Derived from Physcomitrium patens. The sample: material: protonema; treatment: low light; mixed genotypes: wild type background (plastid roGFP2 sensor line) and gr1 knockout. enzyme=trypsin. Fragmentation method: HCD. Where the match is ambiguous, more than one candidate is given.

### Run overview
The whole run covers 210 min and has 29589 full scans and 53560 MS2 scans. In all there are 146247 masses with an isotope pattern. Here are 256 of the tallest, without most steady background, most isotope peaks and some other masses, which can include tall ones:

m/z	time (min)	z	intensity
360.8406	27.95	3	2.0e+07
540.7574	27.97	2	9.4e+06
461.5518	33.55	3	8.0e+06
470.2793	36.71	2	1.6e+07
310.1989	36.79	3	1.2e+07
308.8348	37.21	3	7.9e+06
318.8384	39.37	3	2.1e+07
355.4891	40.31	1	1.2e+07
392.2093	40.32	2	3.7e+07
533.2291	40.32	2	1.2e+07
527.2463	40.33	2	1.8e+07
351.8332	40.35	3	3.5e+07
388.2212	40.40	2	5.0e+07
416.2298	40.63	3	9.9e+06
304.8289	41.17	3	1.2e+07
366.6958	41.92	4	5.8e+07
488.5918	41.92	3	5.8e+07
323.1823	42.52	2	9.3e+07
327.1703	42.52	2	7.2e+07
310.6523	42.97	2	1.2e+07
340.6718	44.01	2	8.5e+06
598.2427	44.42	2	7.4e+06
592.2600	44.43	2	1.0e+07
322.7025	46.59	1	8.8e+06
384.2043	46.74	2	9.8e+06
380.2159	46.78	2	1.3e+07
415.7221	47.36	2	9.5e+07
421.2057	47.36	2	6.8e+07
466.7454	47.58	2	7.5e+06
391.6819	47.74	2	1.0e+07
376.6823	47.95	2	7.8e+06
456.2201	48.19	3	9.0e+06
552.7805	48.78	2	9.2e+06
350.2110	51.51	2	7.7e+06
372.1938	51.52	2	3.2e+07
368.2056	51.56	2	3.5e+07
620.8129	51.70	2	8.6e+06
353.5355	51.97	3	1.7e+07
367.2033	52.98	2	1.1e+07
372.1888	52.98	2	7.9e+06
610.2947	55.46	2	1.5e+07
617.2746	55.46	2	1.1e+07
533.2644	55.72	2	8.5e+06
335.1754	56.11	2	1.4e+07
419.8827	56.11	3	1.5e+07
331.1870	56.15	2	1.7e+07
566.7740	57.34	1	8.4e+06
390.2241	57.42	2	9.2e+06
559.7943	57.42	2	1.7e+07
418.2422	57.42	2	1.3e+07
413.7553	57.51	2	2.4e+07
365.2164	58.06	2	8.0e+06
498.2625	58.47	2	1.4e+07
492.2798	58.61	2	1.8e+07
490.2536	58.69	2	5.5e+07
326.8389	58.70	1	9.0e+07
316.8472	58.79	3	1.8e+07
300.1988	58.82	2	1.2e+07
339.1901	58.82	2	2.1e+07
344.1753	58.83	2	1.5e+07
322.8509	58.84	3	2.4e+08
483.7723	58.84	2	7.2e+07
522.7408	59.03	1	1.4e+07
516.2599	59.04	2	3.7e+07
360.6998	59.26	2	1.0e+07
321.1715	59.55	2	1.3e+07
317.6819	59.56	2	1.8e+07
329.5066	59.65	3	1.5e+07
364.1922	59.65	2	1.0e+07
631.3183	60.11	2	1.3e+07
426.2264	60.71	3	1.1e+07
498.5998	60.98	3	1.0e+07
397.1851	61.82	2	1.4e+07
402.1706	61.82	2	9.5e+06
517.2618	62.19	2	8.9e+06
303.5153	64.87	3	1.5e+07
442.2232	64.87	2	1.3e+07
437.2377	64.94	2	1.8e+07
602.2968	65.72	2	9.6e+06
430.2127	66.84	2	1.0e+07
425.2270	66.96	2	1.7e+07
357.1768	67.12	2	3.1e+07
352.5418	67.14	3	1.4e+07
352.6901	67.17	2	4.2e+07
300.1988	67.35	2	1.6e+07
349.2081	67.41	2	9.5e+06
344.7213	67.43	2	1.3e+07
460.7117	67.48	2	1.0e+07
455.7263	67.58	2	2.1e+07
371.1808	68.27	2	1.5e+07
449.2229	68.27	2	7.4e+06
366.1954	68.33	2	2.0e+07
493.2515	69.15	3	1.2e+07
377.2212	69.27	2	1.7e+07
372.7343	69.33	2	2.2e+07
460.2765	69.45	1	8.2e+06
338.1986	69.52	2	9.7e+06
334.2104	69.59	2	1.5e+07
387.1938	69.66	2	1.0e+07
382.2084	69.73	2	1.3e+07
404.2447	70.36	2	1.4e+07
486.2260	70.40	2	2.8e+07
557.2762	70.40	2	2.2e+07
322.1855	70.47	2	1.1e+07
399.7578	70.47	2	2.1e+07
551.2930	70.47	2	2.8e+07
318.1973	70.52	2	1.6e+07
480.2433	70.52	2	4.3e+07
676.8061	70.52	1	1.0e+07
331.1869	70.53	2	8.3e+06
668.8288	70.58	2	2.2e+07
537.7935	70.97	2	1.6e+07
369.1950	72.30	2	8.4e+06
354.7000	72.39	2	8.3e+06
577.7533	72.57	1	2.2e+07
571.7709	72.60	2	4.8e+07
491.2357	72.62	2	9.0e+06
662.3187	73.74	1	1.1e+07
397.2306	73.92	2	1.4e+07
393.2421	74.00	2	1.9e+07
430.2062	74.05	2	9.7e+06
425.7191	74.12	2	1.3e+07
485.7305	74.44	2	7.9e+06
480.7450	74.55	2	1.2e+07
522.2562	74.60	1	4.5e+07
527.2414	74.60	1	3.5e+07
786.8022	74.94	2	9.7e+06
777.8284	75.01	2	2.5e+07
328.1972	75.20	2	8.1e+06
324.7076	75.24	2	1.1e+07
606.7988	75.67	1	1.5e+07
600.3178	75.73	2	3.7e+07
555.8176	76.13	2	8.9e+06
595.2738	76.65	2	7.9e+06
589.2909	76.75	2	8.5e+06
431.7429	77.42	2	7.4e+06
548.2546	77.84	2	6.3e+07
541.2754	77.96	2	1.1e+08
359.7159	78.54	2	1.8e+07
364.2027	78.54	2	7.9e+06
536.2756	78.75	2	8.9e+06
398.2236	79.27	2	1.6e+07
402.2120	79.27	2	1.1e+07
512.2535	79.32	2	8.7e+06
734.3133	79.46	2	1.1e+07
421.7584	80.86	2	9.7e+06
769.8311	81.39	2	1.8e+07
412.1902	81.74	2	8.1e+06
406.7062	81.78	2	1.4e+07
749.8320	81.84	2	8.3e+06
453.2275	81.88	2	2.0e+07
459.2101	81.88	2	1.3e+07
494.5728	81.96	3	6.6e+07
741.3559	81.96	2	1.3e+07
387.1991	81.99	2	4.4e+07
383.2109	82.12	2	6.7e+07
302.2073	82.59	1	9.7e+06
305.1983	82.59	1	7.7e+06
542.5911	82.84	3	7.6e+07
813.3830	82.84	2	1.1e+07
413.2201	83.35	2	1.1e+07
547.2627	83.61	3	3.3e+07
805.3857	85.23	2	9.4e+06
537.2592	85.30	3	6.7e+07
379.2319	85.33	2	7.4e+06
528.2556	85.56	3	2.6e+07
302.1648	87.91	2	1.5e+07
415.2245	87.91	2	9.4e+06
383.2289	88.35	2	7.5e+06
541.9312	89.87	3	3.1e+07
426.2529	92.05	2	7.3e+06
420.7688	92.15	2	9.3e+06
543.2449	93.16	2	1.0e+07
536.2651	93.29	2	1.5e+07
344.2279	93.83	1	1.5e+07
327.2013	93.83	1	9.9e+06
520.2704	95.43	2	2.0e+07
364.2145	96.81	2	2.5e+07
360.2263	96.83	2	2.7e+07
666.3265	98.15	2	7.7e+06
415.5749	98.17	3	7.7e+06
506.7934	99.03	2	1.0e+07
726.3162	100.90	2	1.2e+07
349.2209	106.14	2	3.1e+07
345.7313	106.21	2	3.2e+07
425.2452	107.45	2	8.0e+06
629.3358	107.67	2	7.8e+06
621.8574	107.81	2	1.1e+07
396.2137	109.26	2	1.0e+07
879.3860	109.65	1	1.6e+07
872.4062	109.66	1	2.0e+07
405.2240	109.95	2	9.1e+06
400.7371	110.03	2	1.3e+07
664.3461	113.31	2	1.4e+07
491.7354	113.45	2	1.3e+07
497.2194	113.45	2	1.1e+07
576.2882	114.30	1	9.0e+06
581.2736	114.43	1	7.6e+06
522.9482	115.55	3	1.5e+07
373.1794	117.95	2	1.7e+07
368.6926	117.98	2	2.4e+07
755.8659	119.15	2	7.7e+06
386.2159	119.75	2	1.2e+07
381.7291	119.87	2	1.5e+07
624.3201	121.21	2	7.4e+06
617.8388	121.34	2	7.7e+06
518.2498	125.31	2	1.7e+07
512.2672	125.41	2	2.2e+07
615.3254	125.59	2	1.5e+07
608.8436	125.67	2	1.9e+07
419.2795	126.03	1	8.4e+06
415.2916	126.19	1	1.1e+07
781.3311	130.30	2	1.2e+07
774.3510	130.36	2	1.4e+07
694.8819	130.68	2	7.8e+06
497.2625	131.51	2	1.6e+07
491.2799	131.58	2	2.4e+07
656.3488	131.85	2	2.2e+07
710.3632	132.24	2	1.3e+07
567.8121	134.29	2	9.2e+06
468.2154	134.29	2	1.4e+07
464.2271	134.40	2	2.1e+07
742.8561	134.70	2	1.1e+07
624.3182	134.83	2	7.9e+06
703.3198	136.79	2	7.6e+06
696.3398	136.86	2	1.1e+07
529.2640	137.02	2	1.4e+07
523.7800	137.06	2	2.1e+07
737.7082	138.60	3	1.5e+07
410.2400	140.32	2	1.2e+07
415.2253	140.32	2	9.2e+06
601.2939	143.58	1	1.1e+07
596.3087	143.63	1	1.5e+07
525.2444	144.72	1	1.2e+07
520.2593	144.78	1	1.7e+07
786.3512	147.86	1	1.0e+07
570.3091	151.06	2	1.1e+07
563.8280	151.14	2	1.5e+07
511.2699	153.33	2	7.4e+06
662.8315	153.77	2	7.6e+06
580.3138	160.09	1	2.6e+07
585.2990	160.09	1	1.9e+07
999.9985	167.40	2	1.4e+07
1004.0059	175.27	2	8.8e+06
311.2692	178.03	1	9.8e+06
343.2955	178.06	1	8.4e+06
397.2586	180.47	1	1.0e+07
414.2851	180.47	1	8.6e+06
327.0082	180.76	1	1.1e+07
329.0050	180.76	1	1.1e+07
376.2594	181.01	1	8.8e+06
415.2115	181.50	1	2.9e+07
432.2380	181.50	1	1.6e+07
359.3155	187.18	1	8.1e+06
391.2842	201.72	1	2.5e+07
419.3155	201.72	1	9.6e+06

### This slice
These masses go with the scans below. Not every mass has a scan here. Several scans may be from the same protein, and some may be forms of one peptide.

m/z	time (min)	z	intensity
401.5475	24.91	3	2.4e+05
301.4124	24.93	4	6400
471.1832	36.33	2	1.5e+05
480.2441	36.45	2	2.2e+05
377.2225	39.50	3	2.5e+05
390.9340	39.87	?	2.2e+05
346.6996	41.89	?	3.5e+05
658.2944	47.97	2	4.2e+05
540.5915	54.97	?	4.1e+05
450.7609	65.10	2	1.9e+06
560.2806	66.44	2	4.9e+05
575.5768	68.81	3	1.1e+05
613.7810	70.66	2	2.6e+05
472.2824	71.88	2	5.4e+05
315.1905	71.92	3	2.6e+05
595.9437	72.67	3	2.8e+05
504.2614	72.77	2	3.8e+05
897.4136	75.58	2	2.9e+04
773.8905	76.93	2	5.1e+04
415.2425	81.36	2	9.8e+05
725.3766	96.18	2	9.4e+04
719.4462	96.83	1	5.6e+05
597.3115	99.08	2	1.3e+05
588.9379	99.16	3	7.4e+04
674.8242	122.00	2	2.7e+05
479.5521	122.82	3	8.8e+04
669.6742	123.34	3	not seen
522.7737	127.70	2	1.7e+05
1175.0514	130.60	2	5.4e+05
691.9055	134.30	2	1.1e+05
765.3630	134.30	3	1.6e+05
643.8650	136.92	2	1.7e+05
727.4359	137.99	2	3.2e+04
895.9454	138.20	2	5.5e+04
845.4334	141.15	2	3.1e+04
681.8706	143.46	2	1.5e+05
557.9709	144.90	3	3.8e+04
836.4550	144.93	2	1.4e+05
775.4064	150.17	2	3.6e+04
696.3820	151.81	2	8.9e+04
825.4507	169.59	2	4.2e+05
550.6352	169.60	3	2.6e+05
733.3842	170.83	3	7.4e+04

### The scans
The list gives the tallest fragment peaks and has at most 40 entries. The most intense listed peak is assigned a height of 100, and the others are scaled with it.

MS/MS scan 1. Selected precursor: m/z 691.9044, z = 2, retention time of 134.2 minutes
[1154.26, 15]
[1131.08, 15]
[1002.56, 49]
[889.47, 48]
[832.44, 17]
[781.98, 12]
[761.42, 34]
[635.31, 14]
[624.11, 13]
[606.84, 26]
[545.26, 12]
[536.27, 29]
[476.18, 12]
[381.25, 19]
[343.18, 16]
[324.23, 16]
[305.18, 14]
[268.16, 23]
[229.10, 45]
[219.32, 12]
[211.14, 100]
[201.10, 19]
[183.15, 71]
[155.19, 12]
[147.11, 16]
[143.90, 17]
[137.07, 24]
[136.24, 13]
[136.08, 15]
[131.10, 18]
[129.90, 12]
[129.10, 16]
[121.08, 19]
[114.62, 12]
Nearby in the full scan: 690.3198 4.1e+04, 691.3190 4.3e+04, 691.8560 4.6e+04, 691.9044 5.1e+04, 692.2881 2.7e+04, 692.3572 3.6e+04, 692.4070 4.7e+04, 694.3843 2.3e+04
Peaks accounted for: {"129.10": "y1-H2O+", "147.11": "y1+", "268.16": "b3+", "305.18": "y3+", "324.23": "internal IPI", "381.25": "b4+", "606.84": "y14++", "761.42": "y9+", "832.44": "y10+", "889.47": "y11+", "1002.56": "y12+"}
Interpretation: GIPIIGAGAGTGISAK
Estimated confidence: very high

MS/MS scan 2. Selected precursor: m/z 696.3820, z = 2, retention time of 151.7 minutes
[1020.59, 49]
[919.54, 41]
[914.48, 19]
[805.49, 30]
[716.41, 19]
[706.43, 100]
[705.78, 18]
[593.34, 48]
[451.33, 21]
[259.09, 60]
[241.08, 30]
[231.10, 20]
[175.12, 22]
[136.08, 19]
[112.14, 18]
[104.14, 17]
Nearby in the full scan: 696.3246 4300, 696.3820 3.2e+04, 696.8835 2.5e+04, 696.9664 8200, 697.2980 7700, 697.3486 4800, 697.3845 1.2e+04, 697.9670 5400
Peaks accounted for: {"175.12": "y1+", "231.10": "a2+", "241.08": "b2-H2O+", "259.09": "b2+", "593.34": "y5+", "706.43": "y6+", "805.49": "y7+", "919.54": "y8+", "1020.59": "y9+"}
Interpretation: EELTNVIIFTGR
Estimated confidence: very high

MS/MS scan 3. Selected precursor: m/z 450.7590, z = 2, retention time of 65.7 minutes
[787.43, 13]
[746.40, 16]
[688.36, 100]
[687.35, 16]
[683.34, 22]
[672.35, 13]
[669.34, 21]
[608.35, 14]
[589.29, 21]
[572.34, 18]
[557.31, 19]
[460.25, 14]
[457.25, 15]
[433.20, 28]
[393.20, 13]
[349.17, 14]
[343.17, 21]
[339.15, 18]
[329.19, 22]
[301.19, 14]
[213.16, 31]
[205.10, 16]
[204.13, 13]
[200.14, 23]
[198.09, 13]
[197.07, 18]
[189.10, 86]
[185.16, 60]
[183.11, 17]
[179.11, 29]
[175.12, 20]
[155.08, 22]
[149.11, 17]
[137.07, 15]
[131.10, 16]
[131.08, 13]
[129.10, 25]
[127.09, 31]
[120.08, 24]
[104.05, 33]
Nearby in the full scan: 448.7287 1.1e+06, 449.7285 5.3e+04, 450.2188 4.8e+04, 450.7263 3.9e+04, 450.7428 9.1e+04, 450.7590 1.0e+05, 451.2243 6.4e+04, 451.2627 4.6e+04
Peaks accounted for: {"175.12": "y1+", "185.16": "a2+", "213.16": "b2+", "460.25": "y4+", "589.29": "y5+", "688.36": "y6+", "787.43": "y7+"}
Interpretation: IVVEEGVR
Estimated confidence: high

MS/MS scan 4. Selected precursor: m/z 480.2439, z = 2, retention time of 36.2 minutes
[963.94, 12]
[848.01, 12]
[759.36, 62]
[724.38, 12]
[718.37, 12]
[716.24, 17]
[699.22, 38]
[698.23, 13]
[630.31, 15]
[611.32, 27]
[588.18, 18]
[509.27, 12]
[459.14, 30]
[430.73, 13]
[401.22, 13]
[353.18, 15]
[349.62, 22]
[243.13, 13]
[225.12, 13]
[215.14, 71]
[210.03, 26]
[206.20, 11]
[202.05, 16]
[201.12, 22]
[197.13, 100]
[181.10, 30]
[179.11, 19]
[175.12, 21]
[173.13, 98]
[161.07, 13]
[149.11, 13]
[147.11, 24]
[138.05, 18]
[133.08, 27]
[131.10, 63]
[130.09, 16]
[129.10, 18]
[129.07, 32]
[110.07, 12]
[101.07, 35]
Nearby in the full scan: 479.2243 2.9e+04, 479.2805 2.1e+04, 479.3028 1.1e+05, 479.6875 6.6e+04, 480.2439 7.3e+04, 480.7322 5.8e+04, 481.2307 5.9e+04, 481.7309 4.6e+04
Peaks accounted for: {"101.07": "immonium Q", "173.13": "a2+", "175.12": "y1+", "201.12": "b2+", "401.22": "y3+", "759.36": "y6+"}
Interpretation: SIEQTPER
Estimated confidence: high

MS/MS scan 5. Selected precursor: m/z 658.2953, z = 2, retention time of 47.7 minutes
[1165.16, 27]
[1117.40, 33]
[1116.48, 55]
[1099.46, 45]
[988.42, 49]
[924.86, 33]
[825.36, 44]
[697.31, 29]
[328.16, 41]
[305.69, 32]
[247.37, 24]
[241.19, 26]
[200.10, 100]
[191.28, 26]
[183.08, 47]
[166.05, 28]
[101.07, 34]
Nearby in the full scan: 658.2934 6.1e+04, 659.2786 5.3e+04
Peaks accounted for: {"101.07": "immonium Q", "183.08": "b2-NH3+", "200.10": "b2+", "328.16": "b3+", "697.31": "y5+", "825.36": "y6+", "988.42": "y7+", "1099.46": "y8-NH3+", "1116.48": "y8+"}
Interpretation: AQQYQEEYEK
Estimated confidence: high

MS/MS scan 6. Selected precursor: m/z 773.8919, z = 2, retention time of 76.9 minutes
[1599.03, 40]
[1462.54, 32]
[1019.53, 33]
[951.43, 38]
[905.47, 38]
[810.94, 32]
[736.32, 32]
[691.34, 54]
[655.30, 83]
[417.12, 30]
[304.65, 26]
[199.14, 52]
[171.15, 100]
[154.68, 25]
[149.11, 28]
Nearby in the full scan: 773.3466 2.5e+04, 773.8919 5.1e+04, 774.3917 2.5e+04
Peaks accounted for: {"171.15": "a2+", "199.14": "b2+", "691.34": "y6+", "905.47": "y8+", "1019.53": "y9+"}
Interpretation: VVEAENTLQETSAR
Estimated confidence: high

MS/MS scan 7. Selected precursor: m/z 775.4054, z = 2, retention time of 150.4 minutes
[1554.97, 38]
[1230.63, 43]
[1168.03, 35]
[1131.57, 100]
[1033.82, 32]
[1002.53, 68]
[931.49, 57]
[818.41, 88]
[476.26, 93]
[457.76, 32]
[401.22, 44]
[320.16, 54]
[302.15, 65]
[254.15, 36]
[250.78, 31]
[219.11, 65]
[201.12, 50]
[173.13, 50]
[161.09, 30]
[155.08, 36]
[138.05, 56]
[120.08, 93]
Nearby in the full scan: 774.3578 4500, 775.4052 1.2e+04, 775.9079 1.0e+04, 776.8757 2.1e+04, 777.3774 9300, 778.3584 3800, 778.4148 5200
Peaks accounted for: {"120.08": "immonium F", "155.08": "internal GP", "173.13": "internal TV-CO", "201.12": "internal TV", "219.11": "b2+", "302.15": "b3-H2O+", "320.16": "b3+", "401.22": "b4-H2O+", "476.26": "y4+", "818.41": "y7+", "931.49": "y8+", "1002.53": "y9+", "1131.57": "b11+", "1230.63": "y11+"}
Interpretation: FATVEAIQVDGPFR
Estimated confidence: very high

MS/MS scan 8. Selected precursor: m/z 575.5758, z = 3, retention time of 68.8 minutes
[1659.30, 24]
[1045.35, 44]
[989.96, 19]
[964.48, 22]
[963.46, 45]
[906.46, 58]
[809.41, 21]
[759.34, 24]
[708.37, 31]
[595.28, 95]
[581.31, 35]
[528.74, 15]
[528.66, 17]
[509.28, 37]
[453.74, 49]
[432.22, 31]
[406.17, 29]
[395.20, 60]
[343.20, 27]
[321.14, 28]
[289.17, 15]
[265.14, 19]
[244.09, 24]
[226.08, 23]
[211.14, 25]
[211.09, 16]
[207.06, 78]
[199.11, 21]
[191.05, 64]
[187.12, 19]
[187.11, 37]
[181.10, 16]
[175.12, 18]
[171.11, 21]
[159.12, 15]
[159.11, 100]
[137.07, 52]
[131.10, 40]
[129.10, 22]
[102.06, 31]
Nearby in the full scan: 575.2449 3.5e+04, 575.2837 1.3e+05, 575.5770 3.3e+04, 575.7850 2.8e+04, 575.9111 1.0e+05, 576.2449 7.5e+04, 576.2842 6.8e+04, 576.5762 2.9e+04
Peaks accounted for: -
Interpretation: unidentified

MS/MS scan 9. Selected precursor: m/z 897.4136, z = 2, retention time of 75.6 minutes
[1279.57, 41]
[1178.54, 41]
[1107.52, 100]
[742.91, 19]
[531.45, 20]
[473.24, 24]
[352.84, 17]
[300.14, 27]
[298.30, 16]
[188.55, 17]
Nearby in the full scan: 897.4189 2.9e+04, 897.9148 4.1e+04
Peaks accounted for: {"300.14": "b3+", "473.24": "y4+", "1107.52": "y10+", "1178.54": "y11+", "1279.57": "y12+"}
Interpretation: MPASQTAPTSEYGPSNR
Estimated confidence: high

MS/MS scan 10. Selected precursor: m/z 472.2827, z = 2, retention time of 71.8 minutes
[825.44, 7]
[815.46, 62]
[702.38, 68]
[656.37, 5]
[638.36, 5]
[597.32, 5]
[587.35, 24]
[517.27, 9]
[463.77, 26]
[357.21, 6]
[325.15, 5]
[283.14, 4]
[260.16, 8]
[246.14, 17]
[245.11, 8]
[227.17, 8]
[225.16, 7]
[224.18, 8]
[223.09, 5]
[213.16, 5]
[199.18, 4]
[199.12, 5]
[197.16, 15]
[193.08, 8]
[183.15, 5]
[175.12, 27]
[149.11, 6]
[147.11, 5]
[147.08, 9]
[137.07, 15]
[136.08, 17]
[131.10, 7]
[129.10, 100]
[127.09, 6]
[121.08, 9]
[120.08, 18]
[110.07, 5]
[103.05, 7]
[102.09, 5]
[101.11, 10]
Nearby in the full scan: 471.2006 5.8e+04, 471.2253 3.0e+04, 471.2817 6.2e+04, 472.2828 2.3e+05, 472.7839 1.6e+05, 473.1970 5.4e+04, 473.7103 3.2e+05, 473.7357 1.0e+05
Peaks accounted for: {"101.11": "a1+", "175.12": "y1+", "199.18": "internal IL-CO", "224.18": "b2-H2O+", "225.16": "b2-NH3+", "227.17": "internal IL", "357.21": "b3+", "463.77": "precursor-NH3++", "587.35": "y5+", "656.37": "b6+", "702.38": "y6+", "815.46": "y7+"}
Interpretation: KLDDAILR
Estimated confidence: high

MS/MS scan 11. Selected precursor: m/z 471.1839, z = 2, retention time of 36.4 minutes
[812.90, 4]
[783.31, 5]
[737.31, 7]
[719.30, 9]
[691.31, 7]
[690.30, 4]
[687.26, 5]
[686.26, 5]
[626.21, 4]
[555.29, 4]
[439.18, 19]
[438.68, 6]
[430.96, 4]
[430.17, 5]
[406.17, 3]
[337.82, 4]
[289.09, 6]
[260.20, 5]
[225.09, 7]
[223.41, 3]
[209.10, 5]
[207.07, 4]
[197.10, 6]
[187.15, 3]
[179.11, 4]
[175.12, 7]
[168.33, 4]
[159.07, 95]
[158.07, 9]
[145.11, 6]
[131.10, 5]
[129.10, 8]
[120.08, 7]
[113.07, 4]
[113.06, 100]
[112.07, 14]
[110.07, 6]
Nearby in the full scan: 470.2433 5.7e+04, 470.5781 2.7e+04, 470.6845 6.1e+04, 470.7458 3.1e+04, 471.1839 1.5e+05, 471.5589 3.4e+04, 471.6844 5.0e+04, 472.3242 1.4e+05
Peaks accounted for: -
Interpretation: no confident match

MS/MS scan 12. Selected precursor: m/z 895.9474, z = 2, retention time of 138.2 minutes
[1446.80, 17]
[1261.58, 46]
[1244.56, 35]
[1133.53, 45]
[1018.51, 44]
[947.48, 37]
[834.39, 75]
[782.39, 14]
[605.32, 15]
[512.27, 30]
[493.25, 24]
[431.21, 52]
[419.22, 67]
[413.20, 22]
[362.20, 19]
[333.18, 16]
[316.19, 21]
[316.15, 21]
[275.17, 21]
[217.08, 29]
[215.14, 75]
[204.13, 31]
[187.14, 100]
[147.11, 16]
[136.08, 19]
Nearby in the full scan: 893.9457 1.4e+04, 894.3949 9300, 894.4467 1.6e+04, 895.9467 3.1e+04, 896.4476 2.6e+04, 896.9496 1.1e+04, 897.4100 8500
Peaks accounted for: {"147.11": "y1+", "187.14": "a2+", "204.13": "y2+", "215.14": "b2+", "217.08": "internal TD", "275.17": "y3+", "316.15": "internal TDV", "316.19": "b3+", "362.20": "y4+", "413.20": "b4-H2O+", "419.22": "y5+", "431.21": "b4+", "512.27": "b5-H2O+", "605.32": "y7+", "834.39": "y9+", "947.48": "y10+", "1018.51": "y11+", "1133.53": "y12+", "1244.56": "y13-NH3+", "1261.58": "y13+"}
Interpretation: TLTDVQDAINDSVGSAGK
Estimated confidence: very high

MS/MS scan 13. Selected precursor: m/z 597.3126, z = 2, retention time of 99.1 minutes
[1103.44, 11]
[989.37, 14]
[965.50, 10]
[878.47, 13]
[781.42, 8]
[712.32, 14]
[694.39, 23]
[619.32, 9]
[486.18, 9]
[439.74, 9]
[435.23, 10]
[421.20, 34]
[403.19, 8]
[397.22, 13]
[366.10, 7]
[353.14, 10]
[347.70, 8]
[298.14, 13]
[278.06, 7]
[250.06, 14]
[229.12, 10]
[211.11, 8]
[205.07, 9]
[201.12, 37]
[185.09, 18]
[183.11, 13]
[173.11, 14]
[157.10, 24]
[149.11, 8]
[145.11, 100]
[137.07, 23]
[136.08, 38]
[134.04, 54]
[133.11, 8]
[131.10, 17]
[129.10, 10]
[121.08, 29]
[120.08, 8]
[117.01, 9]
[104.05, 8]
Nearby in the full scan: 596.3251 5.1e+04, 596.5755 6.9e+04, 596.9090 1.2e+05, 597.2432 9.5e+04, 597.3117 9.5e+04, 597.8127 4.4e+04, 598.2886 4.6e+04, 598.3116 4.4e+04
Peaks accounted for: {"201.12": "a2+", "211.11": "b2-H2O+", "229.12": "b2+", "298.14": "b3-H2O+", "347.70": "y6++", "397.22": "y3+", "435.23": "internal PSLH", "439.74": "y8++", "619.32": "internal PSPSLH", "694.39": "y6+", "781.42": "y7+", "878.47": "y8+", "965.50": "y9+"}
Interpretation: EVSPSPSLHIQ
Estimated confidence: very high

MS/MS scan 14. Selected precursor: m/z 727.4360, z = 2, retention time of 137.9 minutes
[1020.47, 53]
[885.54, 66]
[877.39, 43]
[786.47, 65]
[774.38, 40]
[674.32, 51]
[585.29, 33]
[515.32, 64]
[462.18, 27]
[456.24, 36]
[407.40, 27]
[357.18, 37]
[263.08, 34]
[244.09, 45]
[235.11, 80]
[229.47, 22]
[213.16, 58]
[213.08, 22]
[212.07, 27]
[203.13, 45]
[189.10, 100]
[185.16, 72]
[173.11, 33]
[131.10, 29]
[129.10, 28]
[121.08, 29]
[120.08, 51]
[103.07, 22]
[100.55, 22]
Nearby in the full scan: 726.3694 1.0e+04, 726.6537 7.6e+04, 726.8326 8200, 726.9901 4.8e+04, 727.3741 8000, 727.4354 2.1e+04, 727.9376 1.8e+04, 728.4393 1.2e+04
Peaks accounted for: {"129.10": "y1-H2O+", "185.16": "a2+", "213.16": "b2+", "357.18": "internal DQL", "456.24": "b4+", "515.32": "y5+", "786.47": "y8+", "885.54": "y9+"}
Interpretation: IVDQLVIGTPGTLK
Estimated confidence: low
Could also be: IVDQIVIGTPGTLK (low)
Mass alone cannot separate the I and L versions.

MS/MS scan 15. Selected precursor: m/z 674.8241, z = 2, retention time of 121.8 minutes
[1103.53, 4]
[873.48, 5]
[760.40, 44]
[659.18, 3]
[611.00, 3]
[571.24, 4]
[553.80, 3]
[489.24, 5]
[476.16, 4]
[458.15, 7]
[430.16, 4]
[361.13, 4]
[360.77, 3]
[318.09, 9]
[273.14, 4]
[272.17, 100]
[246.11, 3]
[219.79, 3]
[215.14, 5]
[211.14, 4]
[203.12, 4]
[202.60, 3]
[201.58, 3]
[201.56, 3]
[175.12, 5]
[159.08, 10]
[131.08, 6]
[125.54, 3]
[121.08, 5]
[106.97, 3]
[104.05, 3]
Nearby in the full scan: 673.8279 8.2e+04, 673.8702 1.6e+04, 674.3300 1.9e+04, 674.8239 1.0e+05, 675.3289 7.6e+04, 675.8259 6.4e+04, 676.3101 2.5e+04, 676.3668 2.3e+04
Peaks accounted for: {"131.08": "a2+", "159.08": "b2+", "175.12": "y1+", "211.14": "internal LP", "246.11": "b3+", "272.17": "y2+", "318.09": "internal SDD", "361.13": "b4+", "458.15": "b5-H2O+", "476.16": "b5+", "489.24": "internal PLYD", "571.24": "b6-H2O+", "760.40": "y6+", "873.48": "y7+", "1103.53": "y9+"}
Interpretation: TGSDDLPLYDPR
Estimated confidence: very high

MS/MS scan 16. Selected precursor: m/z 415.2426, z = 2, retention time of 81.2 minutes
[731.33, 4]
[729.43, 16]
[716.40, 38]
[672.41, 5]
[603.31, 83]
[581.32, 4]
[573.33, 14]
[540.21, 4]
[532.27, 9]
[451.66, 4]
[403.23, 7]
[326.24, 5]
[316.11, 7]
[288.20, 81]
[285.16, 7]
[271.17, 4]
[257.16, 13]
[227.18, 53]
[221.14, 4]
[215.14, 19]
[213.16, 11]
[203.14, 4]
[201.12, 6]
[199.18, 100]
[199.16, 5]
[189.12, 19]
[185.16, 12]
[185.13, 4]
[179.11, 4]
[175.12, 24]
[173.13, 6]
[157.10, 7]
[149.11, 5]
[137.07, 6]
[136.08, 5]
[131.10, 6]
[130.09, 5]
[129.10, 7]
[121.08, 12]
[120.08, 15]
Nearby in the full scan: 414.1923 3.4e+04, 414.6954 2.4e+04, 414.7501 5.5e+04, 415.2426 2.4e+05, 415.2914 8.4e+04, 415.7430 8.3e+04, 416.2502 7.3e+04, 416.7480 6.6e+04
Peaks accounted for: {"175.12": "y1+", "185.13": "internal LA", "199.18": "a2+", "227.18": "b2+", "271.17": "y2-NH3+", "288.20": "y2+", "316.11": "internal AED", "403.23": "y3+", "532.27": "y4+", "603.31": "y5+", "716.40": "y6+"}
Interpretation: ILAEDLR
Estimated confidence: very high

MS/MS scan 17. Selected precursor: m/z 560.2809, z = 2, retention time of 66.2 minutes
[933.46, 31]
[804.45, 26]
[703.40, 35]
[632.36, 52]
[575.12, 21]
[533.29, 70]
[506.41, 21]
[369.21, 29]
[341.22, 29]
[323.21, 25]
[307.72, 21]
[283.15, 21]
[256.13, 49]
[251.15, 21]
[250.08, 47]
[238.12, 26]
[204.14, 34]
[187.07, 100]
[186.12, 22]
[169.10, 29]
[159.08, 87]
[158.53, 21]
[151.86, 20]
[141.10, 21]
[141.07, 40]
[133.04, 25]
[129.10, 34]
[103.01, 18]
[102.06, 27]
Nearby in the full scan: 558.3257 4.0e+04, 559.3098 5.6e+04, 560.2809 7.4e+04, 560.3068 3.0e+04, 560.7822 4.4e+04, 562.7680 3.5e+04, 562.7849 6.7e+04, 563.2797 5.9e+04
Peaks accounted for: {"102.06": "immonium E", "129.10": "y1-H2O+", "159.08": "a2+", "186.12": "y2-H2O+", "187.07": "b2+", "204.14": "y2+", "533.29": "y5+", "632.36": "y6+", "703.40": "y7+", "804.45": "y8+"}
Interpretation: GEETAVSLEGK
Estimated confidence: very high

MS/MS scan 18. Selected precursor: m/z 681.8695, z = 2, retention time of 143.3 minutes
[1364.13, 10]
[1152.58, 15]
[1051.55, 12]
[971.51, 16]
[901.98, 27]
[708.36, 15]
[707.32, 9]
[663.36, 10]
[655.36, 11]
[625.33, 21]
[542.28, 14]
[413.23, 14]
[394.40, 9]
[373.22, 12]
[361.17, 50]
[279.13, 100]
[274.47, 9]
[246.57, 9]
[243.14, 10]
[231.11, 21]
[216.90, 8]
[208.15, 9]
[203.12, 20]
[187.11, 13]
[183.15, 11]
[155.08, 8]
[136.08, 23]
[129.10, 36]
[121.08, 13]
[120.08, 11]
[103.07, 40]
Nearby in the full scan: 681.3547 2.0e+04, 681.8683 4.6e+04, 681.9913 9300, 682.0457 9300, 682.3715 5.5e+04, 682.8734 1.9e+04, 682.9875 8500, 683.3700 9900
Peaks accounted for: {"120.08": "immonium F", "136.08": "immonium Y", "183.15": "a2+", "279.13": "y2+", "373.22": "internal PFK", "413.23": "b4+", "542.28": "internal PTTLE", "625.33": "y11++", "655.36": "b6+", "708.36": "y6+", "1051.55": "y9+", "1152.58": "y10+"}
Interpretation: IPTTLEGPFKPY
Estimated confidence: very high

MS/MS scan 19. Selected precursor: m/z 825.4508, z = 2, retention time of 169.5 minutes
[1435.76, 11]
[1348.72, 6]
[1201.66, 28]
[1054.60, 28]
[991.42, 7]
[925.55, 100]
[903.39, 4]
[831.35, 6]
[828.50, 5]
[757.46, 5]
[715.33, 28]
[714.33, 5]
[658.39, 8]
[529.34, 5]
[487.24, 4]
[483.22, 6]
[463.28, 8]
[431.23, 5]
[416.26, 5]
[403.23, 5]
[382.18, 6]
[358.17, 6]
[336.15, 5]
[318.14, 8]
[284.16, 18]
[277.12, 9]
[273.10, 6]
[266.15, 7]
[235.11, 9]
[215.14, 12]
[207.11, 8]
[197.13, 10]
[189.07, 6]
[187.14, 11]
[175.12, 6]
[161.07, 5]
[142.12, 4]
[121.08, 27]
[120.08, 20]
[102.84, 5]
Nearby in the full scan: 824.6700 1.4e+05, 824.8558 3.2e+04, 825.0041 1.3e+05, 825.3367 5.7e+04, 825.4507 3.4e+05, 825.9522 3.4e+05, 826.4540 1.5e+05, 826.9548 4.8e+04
Peaks accounted for: {"120.08": "immonium F", "175.12": "y1+", "187.14": "a2+", "197.13": "b2-H2O+", "207.11": "internal SF-CO", "215.14": "b2+", "235.11": "internal SF", "277.12": "internal FE", "284.16": "b3-H2O+", "318.14": "internal TSF-H2O", "336.15": "internal TSF", "382.18": "internal SFF", "416.26": "y3+", "431.23": "b4-H2O+", "463.28": "y8++", "483.22": "internal TSFF", "529.34": "y4+", "658.39": "y5+", "757.46": "y6+", "828.50": "y7+", "925.55": "y8+", "1054.60": "y9+", "1201.66": "y10+", "1348.72": "y11+", "1435.76": "y12+"}
Interpretation: ITSFFEPAVEIIQR
Estimated confidence: very high

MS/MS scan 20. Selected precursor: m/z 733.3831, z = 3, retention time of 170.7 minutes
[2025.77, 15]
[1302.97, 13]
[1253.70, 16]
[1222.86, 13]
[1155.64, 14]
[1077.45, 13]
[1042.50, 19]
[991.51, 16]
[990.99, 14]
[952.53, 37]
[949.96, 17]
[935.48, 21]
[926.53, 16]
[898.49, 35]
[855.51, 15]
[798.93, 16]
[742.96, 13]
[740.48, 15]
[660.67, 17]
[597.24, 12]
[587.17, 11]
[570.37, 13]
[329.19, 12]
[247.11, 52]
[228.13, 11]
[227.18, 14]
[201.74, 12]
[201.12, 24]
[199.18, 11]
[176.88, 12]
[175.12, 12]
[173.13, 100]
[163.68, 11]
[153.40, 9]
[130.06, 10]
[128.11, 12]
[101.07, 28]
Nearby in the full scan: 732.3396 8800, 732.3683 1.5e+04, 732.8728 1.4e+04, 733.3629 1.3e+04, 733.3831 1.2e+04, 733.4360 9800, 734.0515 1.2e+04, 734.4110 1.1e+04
Peaks accounted for: {"101.07": "immonium Q", "173.13": "a2+", "201.12": "b2+", "228.13": "internal GLG", "329.19": "b3+", "570.37": "y5+", "740.48": "y7+", "798.93": "y15++", "855.51": "y8+", "926.53": "y9+", "935.48": "y18++", "990.99": "y19-NH3++", "1253.70": "y12+"}
Interpretation: SIQSDAEDVVDLADGLGLRPK
Estimated confidence: high

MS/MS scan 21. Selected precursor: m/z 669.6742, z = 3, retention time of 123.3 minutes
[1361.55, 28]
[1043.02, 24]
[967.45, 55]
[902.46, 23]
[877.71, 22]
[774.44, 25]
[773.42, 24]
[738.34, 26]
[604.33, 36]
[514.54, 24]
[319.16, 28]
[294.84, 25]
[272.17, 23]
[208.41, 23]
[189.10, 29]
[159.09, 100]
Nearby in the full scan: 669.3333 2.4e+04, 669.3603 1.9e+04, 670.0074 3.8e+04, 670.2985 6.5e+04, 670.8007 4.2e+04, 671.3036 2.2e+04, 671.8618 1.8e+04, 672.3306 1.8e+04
Peaks accounted for: {"319.16": "y3+", "604.33": "y6+", "773.42": "b7+", "774.44": "y8+", "902.46": "b8+"}
Interpretation: RFPTATVESEDGITALN(deam)GK
Estimated confidence: moderate

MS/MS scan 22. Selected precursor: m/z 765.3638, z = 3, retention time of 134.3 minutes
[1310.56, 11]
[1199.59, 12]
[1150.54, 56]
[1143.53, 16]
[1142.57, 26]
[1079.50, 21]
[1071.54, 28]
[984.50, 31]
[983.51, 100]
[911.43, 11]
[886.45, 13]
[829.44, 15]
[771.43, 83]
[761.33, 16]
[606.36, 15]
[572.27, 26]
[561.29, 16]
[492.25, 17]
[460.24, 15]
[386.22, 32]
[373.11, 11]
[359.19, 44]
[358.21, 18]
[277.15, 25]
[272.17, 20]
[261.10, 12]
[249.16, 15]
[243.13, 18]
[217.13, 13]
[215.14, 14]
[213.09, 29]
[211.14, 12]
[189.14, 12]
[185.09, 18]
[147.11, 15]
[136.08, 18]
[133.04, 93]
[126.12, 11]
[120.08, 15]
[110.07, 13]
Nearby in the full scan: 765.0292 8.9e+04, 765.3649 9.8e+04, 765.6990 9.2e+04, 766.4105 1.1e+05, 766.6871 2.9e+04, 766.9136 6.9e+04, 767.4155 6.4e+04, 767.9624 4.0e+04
Peaks accounted for: {"110.07": "immonium H", "133.04": "immonium C(cam)", "147.11": "y1+", "185.09": "internal PD-CO", "211.14": "internal PL", "213.09": "internal PD", "215.14": "a2+", "243.13": "b2+", "359.19": "y3+", "386.22": "y7++", "460.24": "y4+", "492.25": "y9++", "561.29": "y5+", "572.27": "y10++", "606.36": "b5+", "771.43": "y7+", "886.45": "y8+", "983.51": "y9+", "1079.50": "b10+", "1143.53": "y10+", "1150.54": "b11+", "1310.56": "b12+"}
Interpretation: LELIHADDDGAC(cam)PDPLTTPDK at M+1
Estimated confidence: very high

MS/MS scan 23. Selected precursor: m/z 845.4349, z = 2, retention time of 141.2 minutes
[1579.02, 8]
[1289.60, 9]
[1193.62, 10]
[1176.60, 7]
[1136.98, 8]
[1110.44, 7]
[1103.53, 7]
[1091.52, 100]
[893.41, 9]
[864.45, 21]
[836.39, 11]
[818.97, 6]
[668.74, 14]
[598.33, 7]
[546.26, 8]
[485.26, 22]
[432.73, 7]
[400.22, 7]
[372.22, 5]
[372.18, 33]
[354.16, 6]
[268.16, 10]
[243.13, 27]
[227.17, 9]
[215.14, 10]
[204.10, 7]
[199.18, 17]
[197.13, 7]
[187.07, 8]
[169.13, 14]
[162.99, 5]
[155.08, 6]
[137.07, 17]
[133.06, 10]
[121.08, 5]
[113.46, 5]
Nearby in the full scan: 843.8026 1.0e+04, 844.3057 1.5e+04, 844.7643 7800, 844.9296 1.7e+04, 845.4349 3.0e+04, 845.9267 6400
Peaks accounted for: {"199.18": "internal LL-CO", "215.14": "a2+", "227.17": "internal LL", "243.13": "b2+", "354.16": "b3-H2O+", "372.18": "b3+", "485.26": "b4+", "546.26": "y10++", "836.39": "y7+", "893.41": "y8+", "1091.52": "y10+"}
Interpretation: IEELLPTGSVDQMTR at M+1
Estimated confidence: high

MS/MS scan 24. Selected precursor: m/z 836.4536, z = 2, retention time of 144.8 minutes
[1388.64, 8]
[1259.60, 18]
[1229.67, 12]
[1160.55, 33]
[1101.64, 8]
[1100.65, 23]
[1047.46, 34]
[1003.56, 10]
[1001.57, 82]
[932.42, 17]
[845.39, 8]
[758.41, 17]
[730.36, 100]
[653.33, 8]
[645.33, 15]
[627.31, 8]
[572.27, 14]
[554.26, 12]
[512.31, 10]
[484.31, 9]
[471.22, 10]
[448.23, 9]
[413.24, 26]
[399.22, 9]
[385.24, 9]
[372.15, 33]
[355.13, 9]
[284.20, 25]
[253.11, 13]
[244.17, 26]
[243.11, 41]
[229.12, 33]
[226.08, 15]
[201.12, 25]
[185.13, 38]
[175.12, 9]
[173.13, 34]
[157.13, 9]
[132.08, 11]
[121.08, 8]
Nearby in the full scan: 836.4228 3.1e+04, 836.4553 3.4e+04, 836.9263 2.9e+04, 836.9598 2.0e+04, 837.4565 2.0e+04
Peaks accounted for: {"173.13": "a2+", "201.12": "b2+", "244.17": "y2+", "372.15": "internal NQE", "471.22": "internal VNQE", "554.26": "b5-H2O+", "572.27": "b5+", "645.33": "internal PVTEFA", "653.33": "b6-H2O+", "1001.57": "y9+", "1100.65": "y10+", "1229.67": "y11+"}
Interpretation: TVNQEVPVTEFALPK
Estimated confidence: high

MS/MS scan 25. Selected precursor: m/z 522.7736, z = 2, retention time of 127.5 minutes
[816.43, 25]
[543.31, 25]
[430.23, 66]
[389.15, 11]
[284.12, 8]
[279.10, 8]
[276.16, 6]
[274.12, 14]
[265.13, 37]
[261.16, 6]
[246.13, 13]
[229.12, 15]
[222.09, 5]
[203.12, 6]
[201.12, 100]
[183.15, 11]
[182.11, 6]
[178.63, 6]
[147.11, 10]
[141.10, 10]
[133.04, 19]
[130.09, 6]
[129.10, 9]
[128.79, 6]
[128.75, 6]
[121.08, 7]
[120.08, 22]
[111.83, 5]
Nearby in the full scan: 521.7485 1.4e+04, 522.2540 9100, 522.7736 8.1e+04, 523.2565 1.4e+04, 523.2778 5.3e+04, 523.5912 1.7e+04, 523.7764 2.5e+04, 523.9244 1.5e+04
Peaks accounted for: {"129.10": "y1-H2O+", "130.09": "y1-NH3+", "133.04": "immonium C(cam)", "147.11": "y1+", "201.12": "a2+", "229.12": "b2+", "246.13": "internal IC(cam)-CO", "274.12": "internal IC(cam)", "276.16": "y2+", "284.12": "internal PGE", "389.15": "b3+", "430.23": "y4+", "543.31": "y5+", "816.43": "y7+"}
Interpretation: DIC(cam)LLPGEK
Estimated confidence: very high

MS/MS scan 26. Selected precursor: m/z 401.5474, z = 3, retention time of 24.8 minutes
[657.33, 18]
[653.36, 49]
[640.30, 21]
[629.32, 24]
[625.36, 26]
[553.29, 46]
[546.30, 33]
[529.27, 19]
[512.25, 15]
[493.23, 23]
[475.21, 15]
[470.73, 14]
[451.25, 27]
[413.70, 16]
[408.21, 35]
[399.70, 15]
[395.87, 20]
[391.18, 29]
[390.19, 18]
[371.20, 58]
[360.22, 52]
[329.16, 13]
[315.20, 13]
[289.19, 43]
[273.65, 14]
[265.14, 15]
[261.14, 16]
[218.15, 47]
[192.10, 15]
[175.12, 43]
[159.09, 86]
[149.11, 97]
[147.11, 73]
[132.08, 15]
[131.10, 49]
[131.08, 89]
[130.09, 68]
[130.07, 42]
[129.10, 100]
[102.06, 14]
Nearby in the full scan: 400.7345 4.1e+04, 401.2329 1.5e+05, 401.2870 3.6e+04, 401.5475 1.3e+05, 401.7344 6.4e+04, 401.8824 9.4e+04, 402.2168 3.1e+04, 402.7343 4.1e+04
Peaks accounted for: {"102.06": "immonium E", "129.10": "y1-H2O+", "130.09": "y1-NH3+", "147.11": "y1+", "159.09": "immonium W", "192.10": "b3-NH3++", "218.15": "y2+", "265.14": "b4++", "273.65": "y5++", "289.19": "y3+", "329.16": "internal WAA", "360.22": "y4+", "395.87": "precursor-NH3+++", "413.70": "b6-NH3++", "512.25": "b4-NH3+", "529.27": "b4+", "546.30": "y5+", "640.30": "b5-NH3+", "657.33": "b5+"}
Interpretation: KRDEQWAAAK
Estimated confidence: very high

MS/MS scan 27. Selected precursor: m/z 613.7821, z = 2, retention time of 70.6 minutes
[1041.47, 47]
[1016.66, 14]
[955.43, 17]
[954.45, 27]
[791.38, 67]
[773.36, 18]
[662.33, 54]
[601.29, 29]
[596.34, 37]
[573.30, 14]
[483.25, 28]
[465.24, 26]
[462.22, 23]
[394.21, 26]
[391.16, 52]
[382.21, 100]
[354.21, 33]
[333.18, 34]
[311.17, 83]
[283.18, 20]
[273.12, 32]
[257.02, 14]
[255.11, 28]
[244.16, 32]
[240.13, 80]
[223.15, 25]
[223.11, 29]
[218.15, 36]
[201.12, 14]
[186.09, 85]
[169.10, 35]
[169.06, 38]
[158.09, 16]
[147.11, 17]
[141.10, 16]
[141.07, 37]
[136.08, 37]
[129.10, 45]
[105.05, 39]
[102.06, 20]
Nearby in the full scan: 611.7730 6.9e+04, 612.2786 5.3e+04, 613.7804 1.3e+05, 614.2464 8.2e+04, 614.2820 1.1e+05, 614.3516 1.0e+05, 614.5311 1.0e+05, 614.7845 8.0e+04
Peaks accounted for: {"102.06": "immonium E", "129.10": "y1-H2O+", "136.08": "immonium Y", "147.11": "y1+", "158.09": "a2+", "169.06": "b2-NH3+", "186.09": "b2+", "201.12": "y2-NH3+", "218.15": "y2+", "255.11": "b3-H2O+", "273.12": "b3+", "333.18": "y3+", "462.22": "y4+", "662.33": "y6+", "773.36": "y7-H2O+", "791.38": "y7+", "954.45": "y8+", "1041.47": "y9+"}
Interpretation: ANSYESLEDAK
Estimated confidence: very high

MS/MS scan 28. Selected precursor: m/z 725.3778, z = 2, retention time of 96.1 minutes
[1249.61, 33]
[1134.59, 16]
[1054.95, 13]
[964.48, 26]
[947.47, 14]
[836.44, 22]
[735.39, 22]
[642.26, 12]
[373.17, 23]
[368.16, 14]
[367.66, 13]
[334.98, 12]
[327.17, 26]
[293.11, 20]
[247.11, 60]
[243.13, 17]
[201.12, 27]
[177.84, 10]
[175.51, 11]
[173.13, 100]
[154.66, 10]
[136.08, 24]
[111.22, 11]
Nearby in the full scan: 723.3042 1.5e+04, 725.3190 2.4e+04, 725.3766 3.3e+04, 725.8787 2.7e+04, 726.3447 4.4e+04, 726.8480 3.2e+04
Peaks accounted for: {"173.13": "a2+", "201.12": "b2+", "373.17": "b4+", "735.39": "y7+", "836.44": "y8+", "947.47": "y9-NH3+", "964.48": "y9+", "1134.59": "y11+", "1249.61": "y12+"}
Interpretation: TVDGIQTSVDSTVK
Estimated confidence: high

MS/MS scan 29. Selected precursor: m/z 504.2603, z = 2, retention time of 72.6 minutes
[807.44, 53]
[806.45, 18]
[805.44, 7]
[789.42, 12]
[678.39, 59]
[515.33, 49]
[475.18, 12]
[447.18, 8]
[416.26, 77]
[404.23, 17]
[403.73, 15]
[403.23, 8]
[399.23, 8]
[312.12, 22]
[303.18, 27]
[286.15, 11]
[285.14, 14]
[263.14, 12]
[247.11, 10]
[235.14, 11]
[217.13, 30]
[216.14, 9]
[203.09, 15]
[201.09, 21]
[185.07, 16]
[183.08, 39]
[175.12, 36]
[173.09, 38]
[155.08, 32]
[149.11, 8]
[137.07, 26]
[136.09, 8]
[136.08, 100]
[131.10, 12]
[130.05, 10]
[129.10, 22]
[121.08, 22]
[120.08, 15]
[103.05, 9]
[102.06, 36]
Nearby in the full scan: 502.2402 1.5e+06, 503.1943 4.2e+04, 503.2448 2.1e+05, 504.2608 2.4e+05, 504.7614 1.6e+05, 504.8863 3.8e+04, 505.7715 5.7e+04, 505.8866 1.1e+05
Peaks accounted for: {"102.06": "a1+", "136.08": "immonium Y", "173.09": "a2+", "175.12": "y1+", "183.08": "b2-H2O+", "201.09": "b2+", "235.14": "internal YV-CO", "263.14": "internal YV", "286.15": "y2-NH3+", "303.18": "y2+", "312.12": "b3-H2O+", "399.23": "y3-NH3+", "416.26": "y3+", "475.18": "b4-H2O+", "515.33": "y4+", "678.39": "y5+", "789.42": "y6-H2O+", "807.44": "y6+"}
Interpretation: EAEYVLQR
Estimated confidence: very high

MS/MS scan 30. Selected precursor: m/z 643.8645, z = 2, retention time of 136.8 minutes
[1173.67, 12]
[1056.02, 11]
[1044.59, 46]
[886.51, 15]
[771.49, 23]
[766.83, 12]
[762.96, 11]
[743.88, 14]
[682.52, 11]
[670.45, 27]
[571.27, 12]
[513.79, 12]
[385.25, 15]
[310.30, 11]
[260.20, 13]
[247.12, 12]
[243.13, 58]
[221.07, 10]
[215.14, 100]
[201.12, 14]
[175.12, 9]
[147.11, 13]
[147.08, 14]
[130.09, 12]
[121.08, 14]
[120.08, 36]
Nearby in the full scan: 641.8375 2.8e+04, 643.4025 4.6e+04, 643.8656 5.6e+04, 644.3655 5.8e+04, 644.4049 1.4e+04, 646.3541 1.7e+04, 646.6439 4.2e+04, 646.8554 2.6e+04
Peaks accounted for: {"130.09": "y1-NH3+", "147.11": "y1+", "201.12": "internal IS", "215.14": "a2+", "243.13": "b2+", "260.20": "y2+", "513.79": "y10-H2O++", "670.45": "y6+", "771.49": "y7+", "886.51": "y8+", "1044.59": "y10+"}
Interpretation: LEGTDTPISILK
Estimated confidence: very high

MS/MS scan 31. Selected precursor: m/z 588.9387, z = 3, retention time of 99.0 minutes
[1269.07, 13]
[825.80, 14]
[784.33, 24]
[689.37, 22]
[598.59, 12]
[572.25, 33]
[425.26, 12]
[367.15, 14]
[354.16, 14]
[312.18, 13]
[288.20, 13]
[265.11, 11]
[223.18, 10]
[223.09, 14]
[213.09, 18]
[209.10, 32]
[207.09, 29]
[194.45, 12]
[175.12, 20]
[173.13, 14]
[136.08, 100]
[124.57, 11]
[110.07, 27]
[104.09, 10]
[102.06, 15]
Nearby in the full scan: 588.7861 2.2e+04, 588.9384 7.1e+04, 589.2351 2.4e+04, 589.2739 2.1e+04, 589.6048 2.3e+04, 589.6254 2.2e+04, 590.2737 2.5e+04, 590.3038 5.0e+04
Peaks accounted for: {"102.06": "immonium E", "110.07": "immonium H", "136.08": "immonium Y", "175.12": "y1+", "209.10": "b2+", "213.09": "internal PD", "312.18": "y2+", "354.16": "b3-H2O+", "425.26": "y3+", "572.25": "b5+", "689.37": "y5+", "784.33": "b7+"}
Interpretation: HAYAEPDYETYLHR
Estimated confidence: very high

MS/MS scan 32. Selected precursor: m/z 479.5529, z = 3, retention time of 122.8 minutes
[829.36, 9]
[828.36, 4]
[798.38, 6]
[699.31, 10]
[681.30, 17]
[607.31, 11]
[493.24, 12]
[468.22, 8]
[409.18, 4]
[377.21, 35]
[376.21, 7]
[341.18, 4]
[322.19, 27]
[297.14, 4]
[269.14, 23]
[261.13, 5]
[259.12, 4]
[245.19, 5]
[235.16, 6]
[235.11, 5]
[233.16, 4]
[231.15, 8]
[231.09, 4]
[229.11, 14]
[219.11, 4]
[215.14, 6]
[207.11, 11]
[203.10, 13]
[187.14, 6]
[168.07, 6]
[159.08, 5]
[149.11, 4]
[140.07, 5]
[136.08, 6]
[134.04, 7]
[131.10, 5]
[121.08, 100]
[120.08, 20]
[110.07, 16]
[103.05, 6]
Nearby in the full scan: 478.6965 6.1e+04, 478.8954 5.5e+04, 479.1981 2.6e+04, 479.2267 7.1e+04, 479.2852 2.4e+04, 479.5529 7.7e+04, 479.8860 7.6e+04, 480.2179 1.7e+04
Peaks accounted for: {"110.07": "immonium H", "120.08": "immonium F", "203.10": "a2+", "219.11": "y3++", "231.09": "b2+", "322.19": "y2+", "409.18": "internal DGVH", "468.22": "y7++", "681.30": "y5-H2O+", "699.31": "y5+", "798.38": "y6+"}
Interpretation: TEDGVHVFDDFR
Estimated confidence: very high

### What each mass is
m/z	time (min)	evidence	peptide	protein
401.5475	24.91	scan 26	KRDEQWAAAK	Uncharacterized protein (A9T4E1)
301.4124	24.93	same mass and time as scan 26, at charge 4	KRDEQWAAAK	Uncharacterized protein (A9T4E1)
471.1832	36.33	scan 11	unknown	-
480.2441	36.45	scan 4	SIEQTPER	Uncharacterized protein (A0A2K1IUH4)
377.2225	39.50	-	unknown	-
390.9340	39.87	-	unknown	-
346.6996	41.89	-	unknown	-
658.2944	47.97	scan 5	AQQYQEEYEK	Uncharacterized protein (A9T4E1)
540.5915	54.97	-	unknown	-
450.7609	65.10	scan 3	IVVEEGVR	LrgB-like protein (A9SZW4)
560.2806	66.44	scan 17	GEETAVSLEGK	protein disulfide-isomerase (A0A2K1KP63)
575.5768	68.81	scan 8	unknown	-
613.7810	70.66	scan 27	ANSYESLEDAK	Rhodanese domain-containing protein (A0A7I4DPW0)
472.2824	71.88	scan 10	KLDDAILR	Reticulon-like protein (A9U1K8)
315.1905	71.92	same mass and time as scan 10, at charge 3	KLDDAILR	Reticulon-like protein (A9U1K8)
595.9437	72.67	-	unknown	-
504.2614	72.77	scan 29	EAEYVLQR	Uncharacterized protein (A0A2K1IUH4)
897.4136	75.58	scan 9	MPASQTAPTSEYGPSNR	a variant or close relative of Reticulon-like protein (A9U1K8)
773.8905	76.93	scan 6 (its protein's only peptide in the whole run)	VVEAENTLQETSAR	At4g15545-like C-terminal domain-containing protein (A9STE3) (rests on one peptide)
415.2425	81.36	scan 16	ILAEDLR	Serpin domain-containing protein (A0A2K1L3A3)
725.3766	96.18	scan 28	TVDGIQTSVDSTVK	Rhodanese domain-containing protein (A0A7I4DPW0)
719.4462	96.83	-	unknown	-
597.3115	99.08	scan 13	EVSPSPSLHIQ	Uncharacterized protein (A0A2K1IUH4)
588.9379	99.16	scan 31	HAYAEPDYETYLHR	RNA helicase (A0A2K1KBR9)
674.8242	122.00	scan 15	TGSDDLPLYDPR	Purple acid phosphatase (A0A7I4FFY1)
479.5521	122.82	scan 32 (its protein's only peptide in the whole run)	TEDGVHVFDDFR	dolichyl-diphosphooligosaccharide--protein glycotransferase (A9U0P1) (rests on one peptide)
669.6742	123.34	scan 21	RFPTATVESEDGITALN(deam)GK (uncertain)	AB hydrolase-1 domain-containing protein (A0A2K1IJM0), if the peptide is right
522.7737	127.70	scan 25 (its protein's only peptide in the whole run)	DIC(cam)LLPGEK	Uncharacterized protein (A9RVT8) (rests on one peptide)
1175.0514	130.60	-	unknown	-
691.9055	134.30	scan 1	GIPIIGAGAGTGISAK	Uncharacterized protein (A0A2K1IUH4)
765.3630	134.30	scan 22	LELIHADDDGAC(cam)PDPLTTPDK at M+1	Purple acid phosphatase (A0A7I4FFY1)
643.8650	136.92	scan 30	LEGTDTPISILK	Rhodanese domain-containing protein (A0A7I4DPW0)
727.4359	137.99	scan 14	IVDQLVIGTPGTLK (I or L uncertain)	RNA helicase (A0A2K1KBR9)
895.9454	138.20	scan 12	TLTDVQDAINDSVGSAGK	Rhodanese domain-containing protein (A0A7I4DPW0)
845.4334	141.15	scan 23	IEELLPTGSVDQMTR at M+1	Serpin domain-containing protein (A0A2K1L3A3)
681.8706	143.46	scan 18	IPTTLEGPFKPY	Purple acid phosphatase (A0A7I4FFY1)
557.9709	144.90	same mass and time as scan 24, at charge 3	TVNQEVPVTEFALPK	Serpin domain-containing protein (A0A2K1L3A3)
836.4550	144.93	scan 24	TVNQEVPVTEFALPK	Serpin domain-containing protein (A0A2K1L3A3)
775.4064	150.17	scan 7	FATVEAIQVDGPFR	Rhodanese domain-containing protein (A0A7I4DPW0)
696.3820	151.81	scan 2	EELTNVIIFTGR	Serpin domain-containing protein (A0A2K1L3A3)
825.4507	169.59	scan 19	ITSFFEPAVEIIQR	LrgB-like protein (A9SZW4)
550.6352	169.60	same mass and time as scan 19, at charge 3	ITSFFEPAVEIIQR	LrgB-like protein (A9SZW4)
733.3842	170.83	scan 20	SIQSDAEDVVDLADGLGLRPK	AB hydrolase-1 domain-containing protein (A0A2K1IJM0)

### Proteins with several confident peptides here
- Scans 1, 4, 13 and 29: 4 peptides of Uncharacterized protein (LOC112273282, A0A2K1IUH4). These scans cover residues 393-400, 436-446, 484-499 and 699-706 of its 742 residues.
- Scans 2, 16, 23 and 24: 4 peptides of Serpin domain-containing protein (LOC112293975, A0A2K1L3A3). These scans cover residues 151-165, 259-280 and 374-385 of its 393 residues.
- Scans 3 and 19: 2 peptides of LrgB-like protein (LOC112281262, A9SZW4). These scans cover residues 171-184 and 204-211 of its 529 residues.
- Scans 5 and 26: 2 peptides of Uncharacterized protein (LOC112284582, A9T4E1). These scans cover residues 19-28 and 50-59 of its 244 residues.
- Scans 7, 12, 27, 28 and 30: 5 peptides of Rhodanese domain-containing protein (LOC112282921, A0A7I4DPW0). These scans cover residues 252-269, 296-309, 485-498, 572-583 and 637-647 of its 765 residues.
- Scans 9 and 10: 2 peptides of Reticulon-like protein (LOC112290153, A9U1K8) or of its close relatives.
- Scans 14 and 31: 2 peptides of RNA helicase (LOC112285012, A0A2K1KBR9). These scans cover residues 207-220 and 422-435 of its 493 residues.
- Scans 15, 18 and 22: 3 peptides of Purple acid phosphatase (LOC112275952, A0A7I4FFY1). These scans cover residues 99-110, 120-131 and 507-527 of its 624 residues.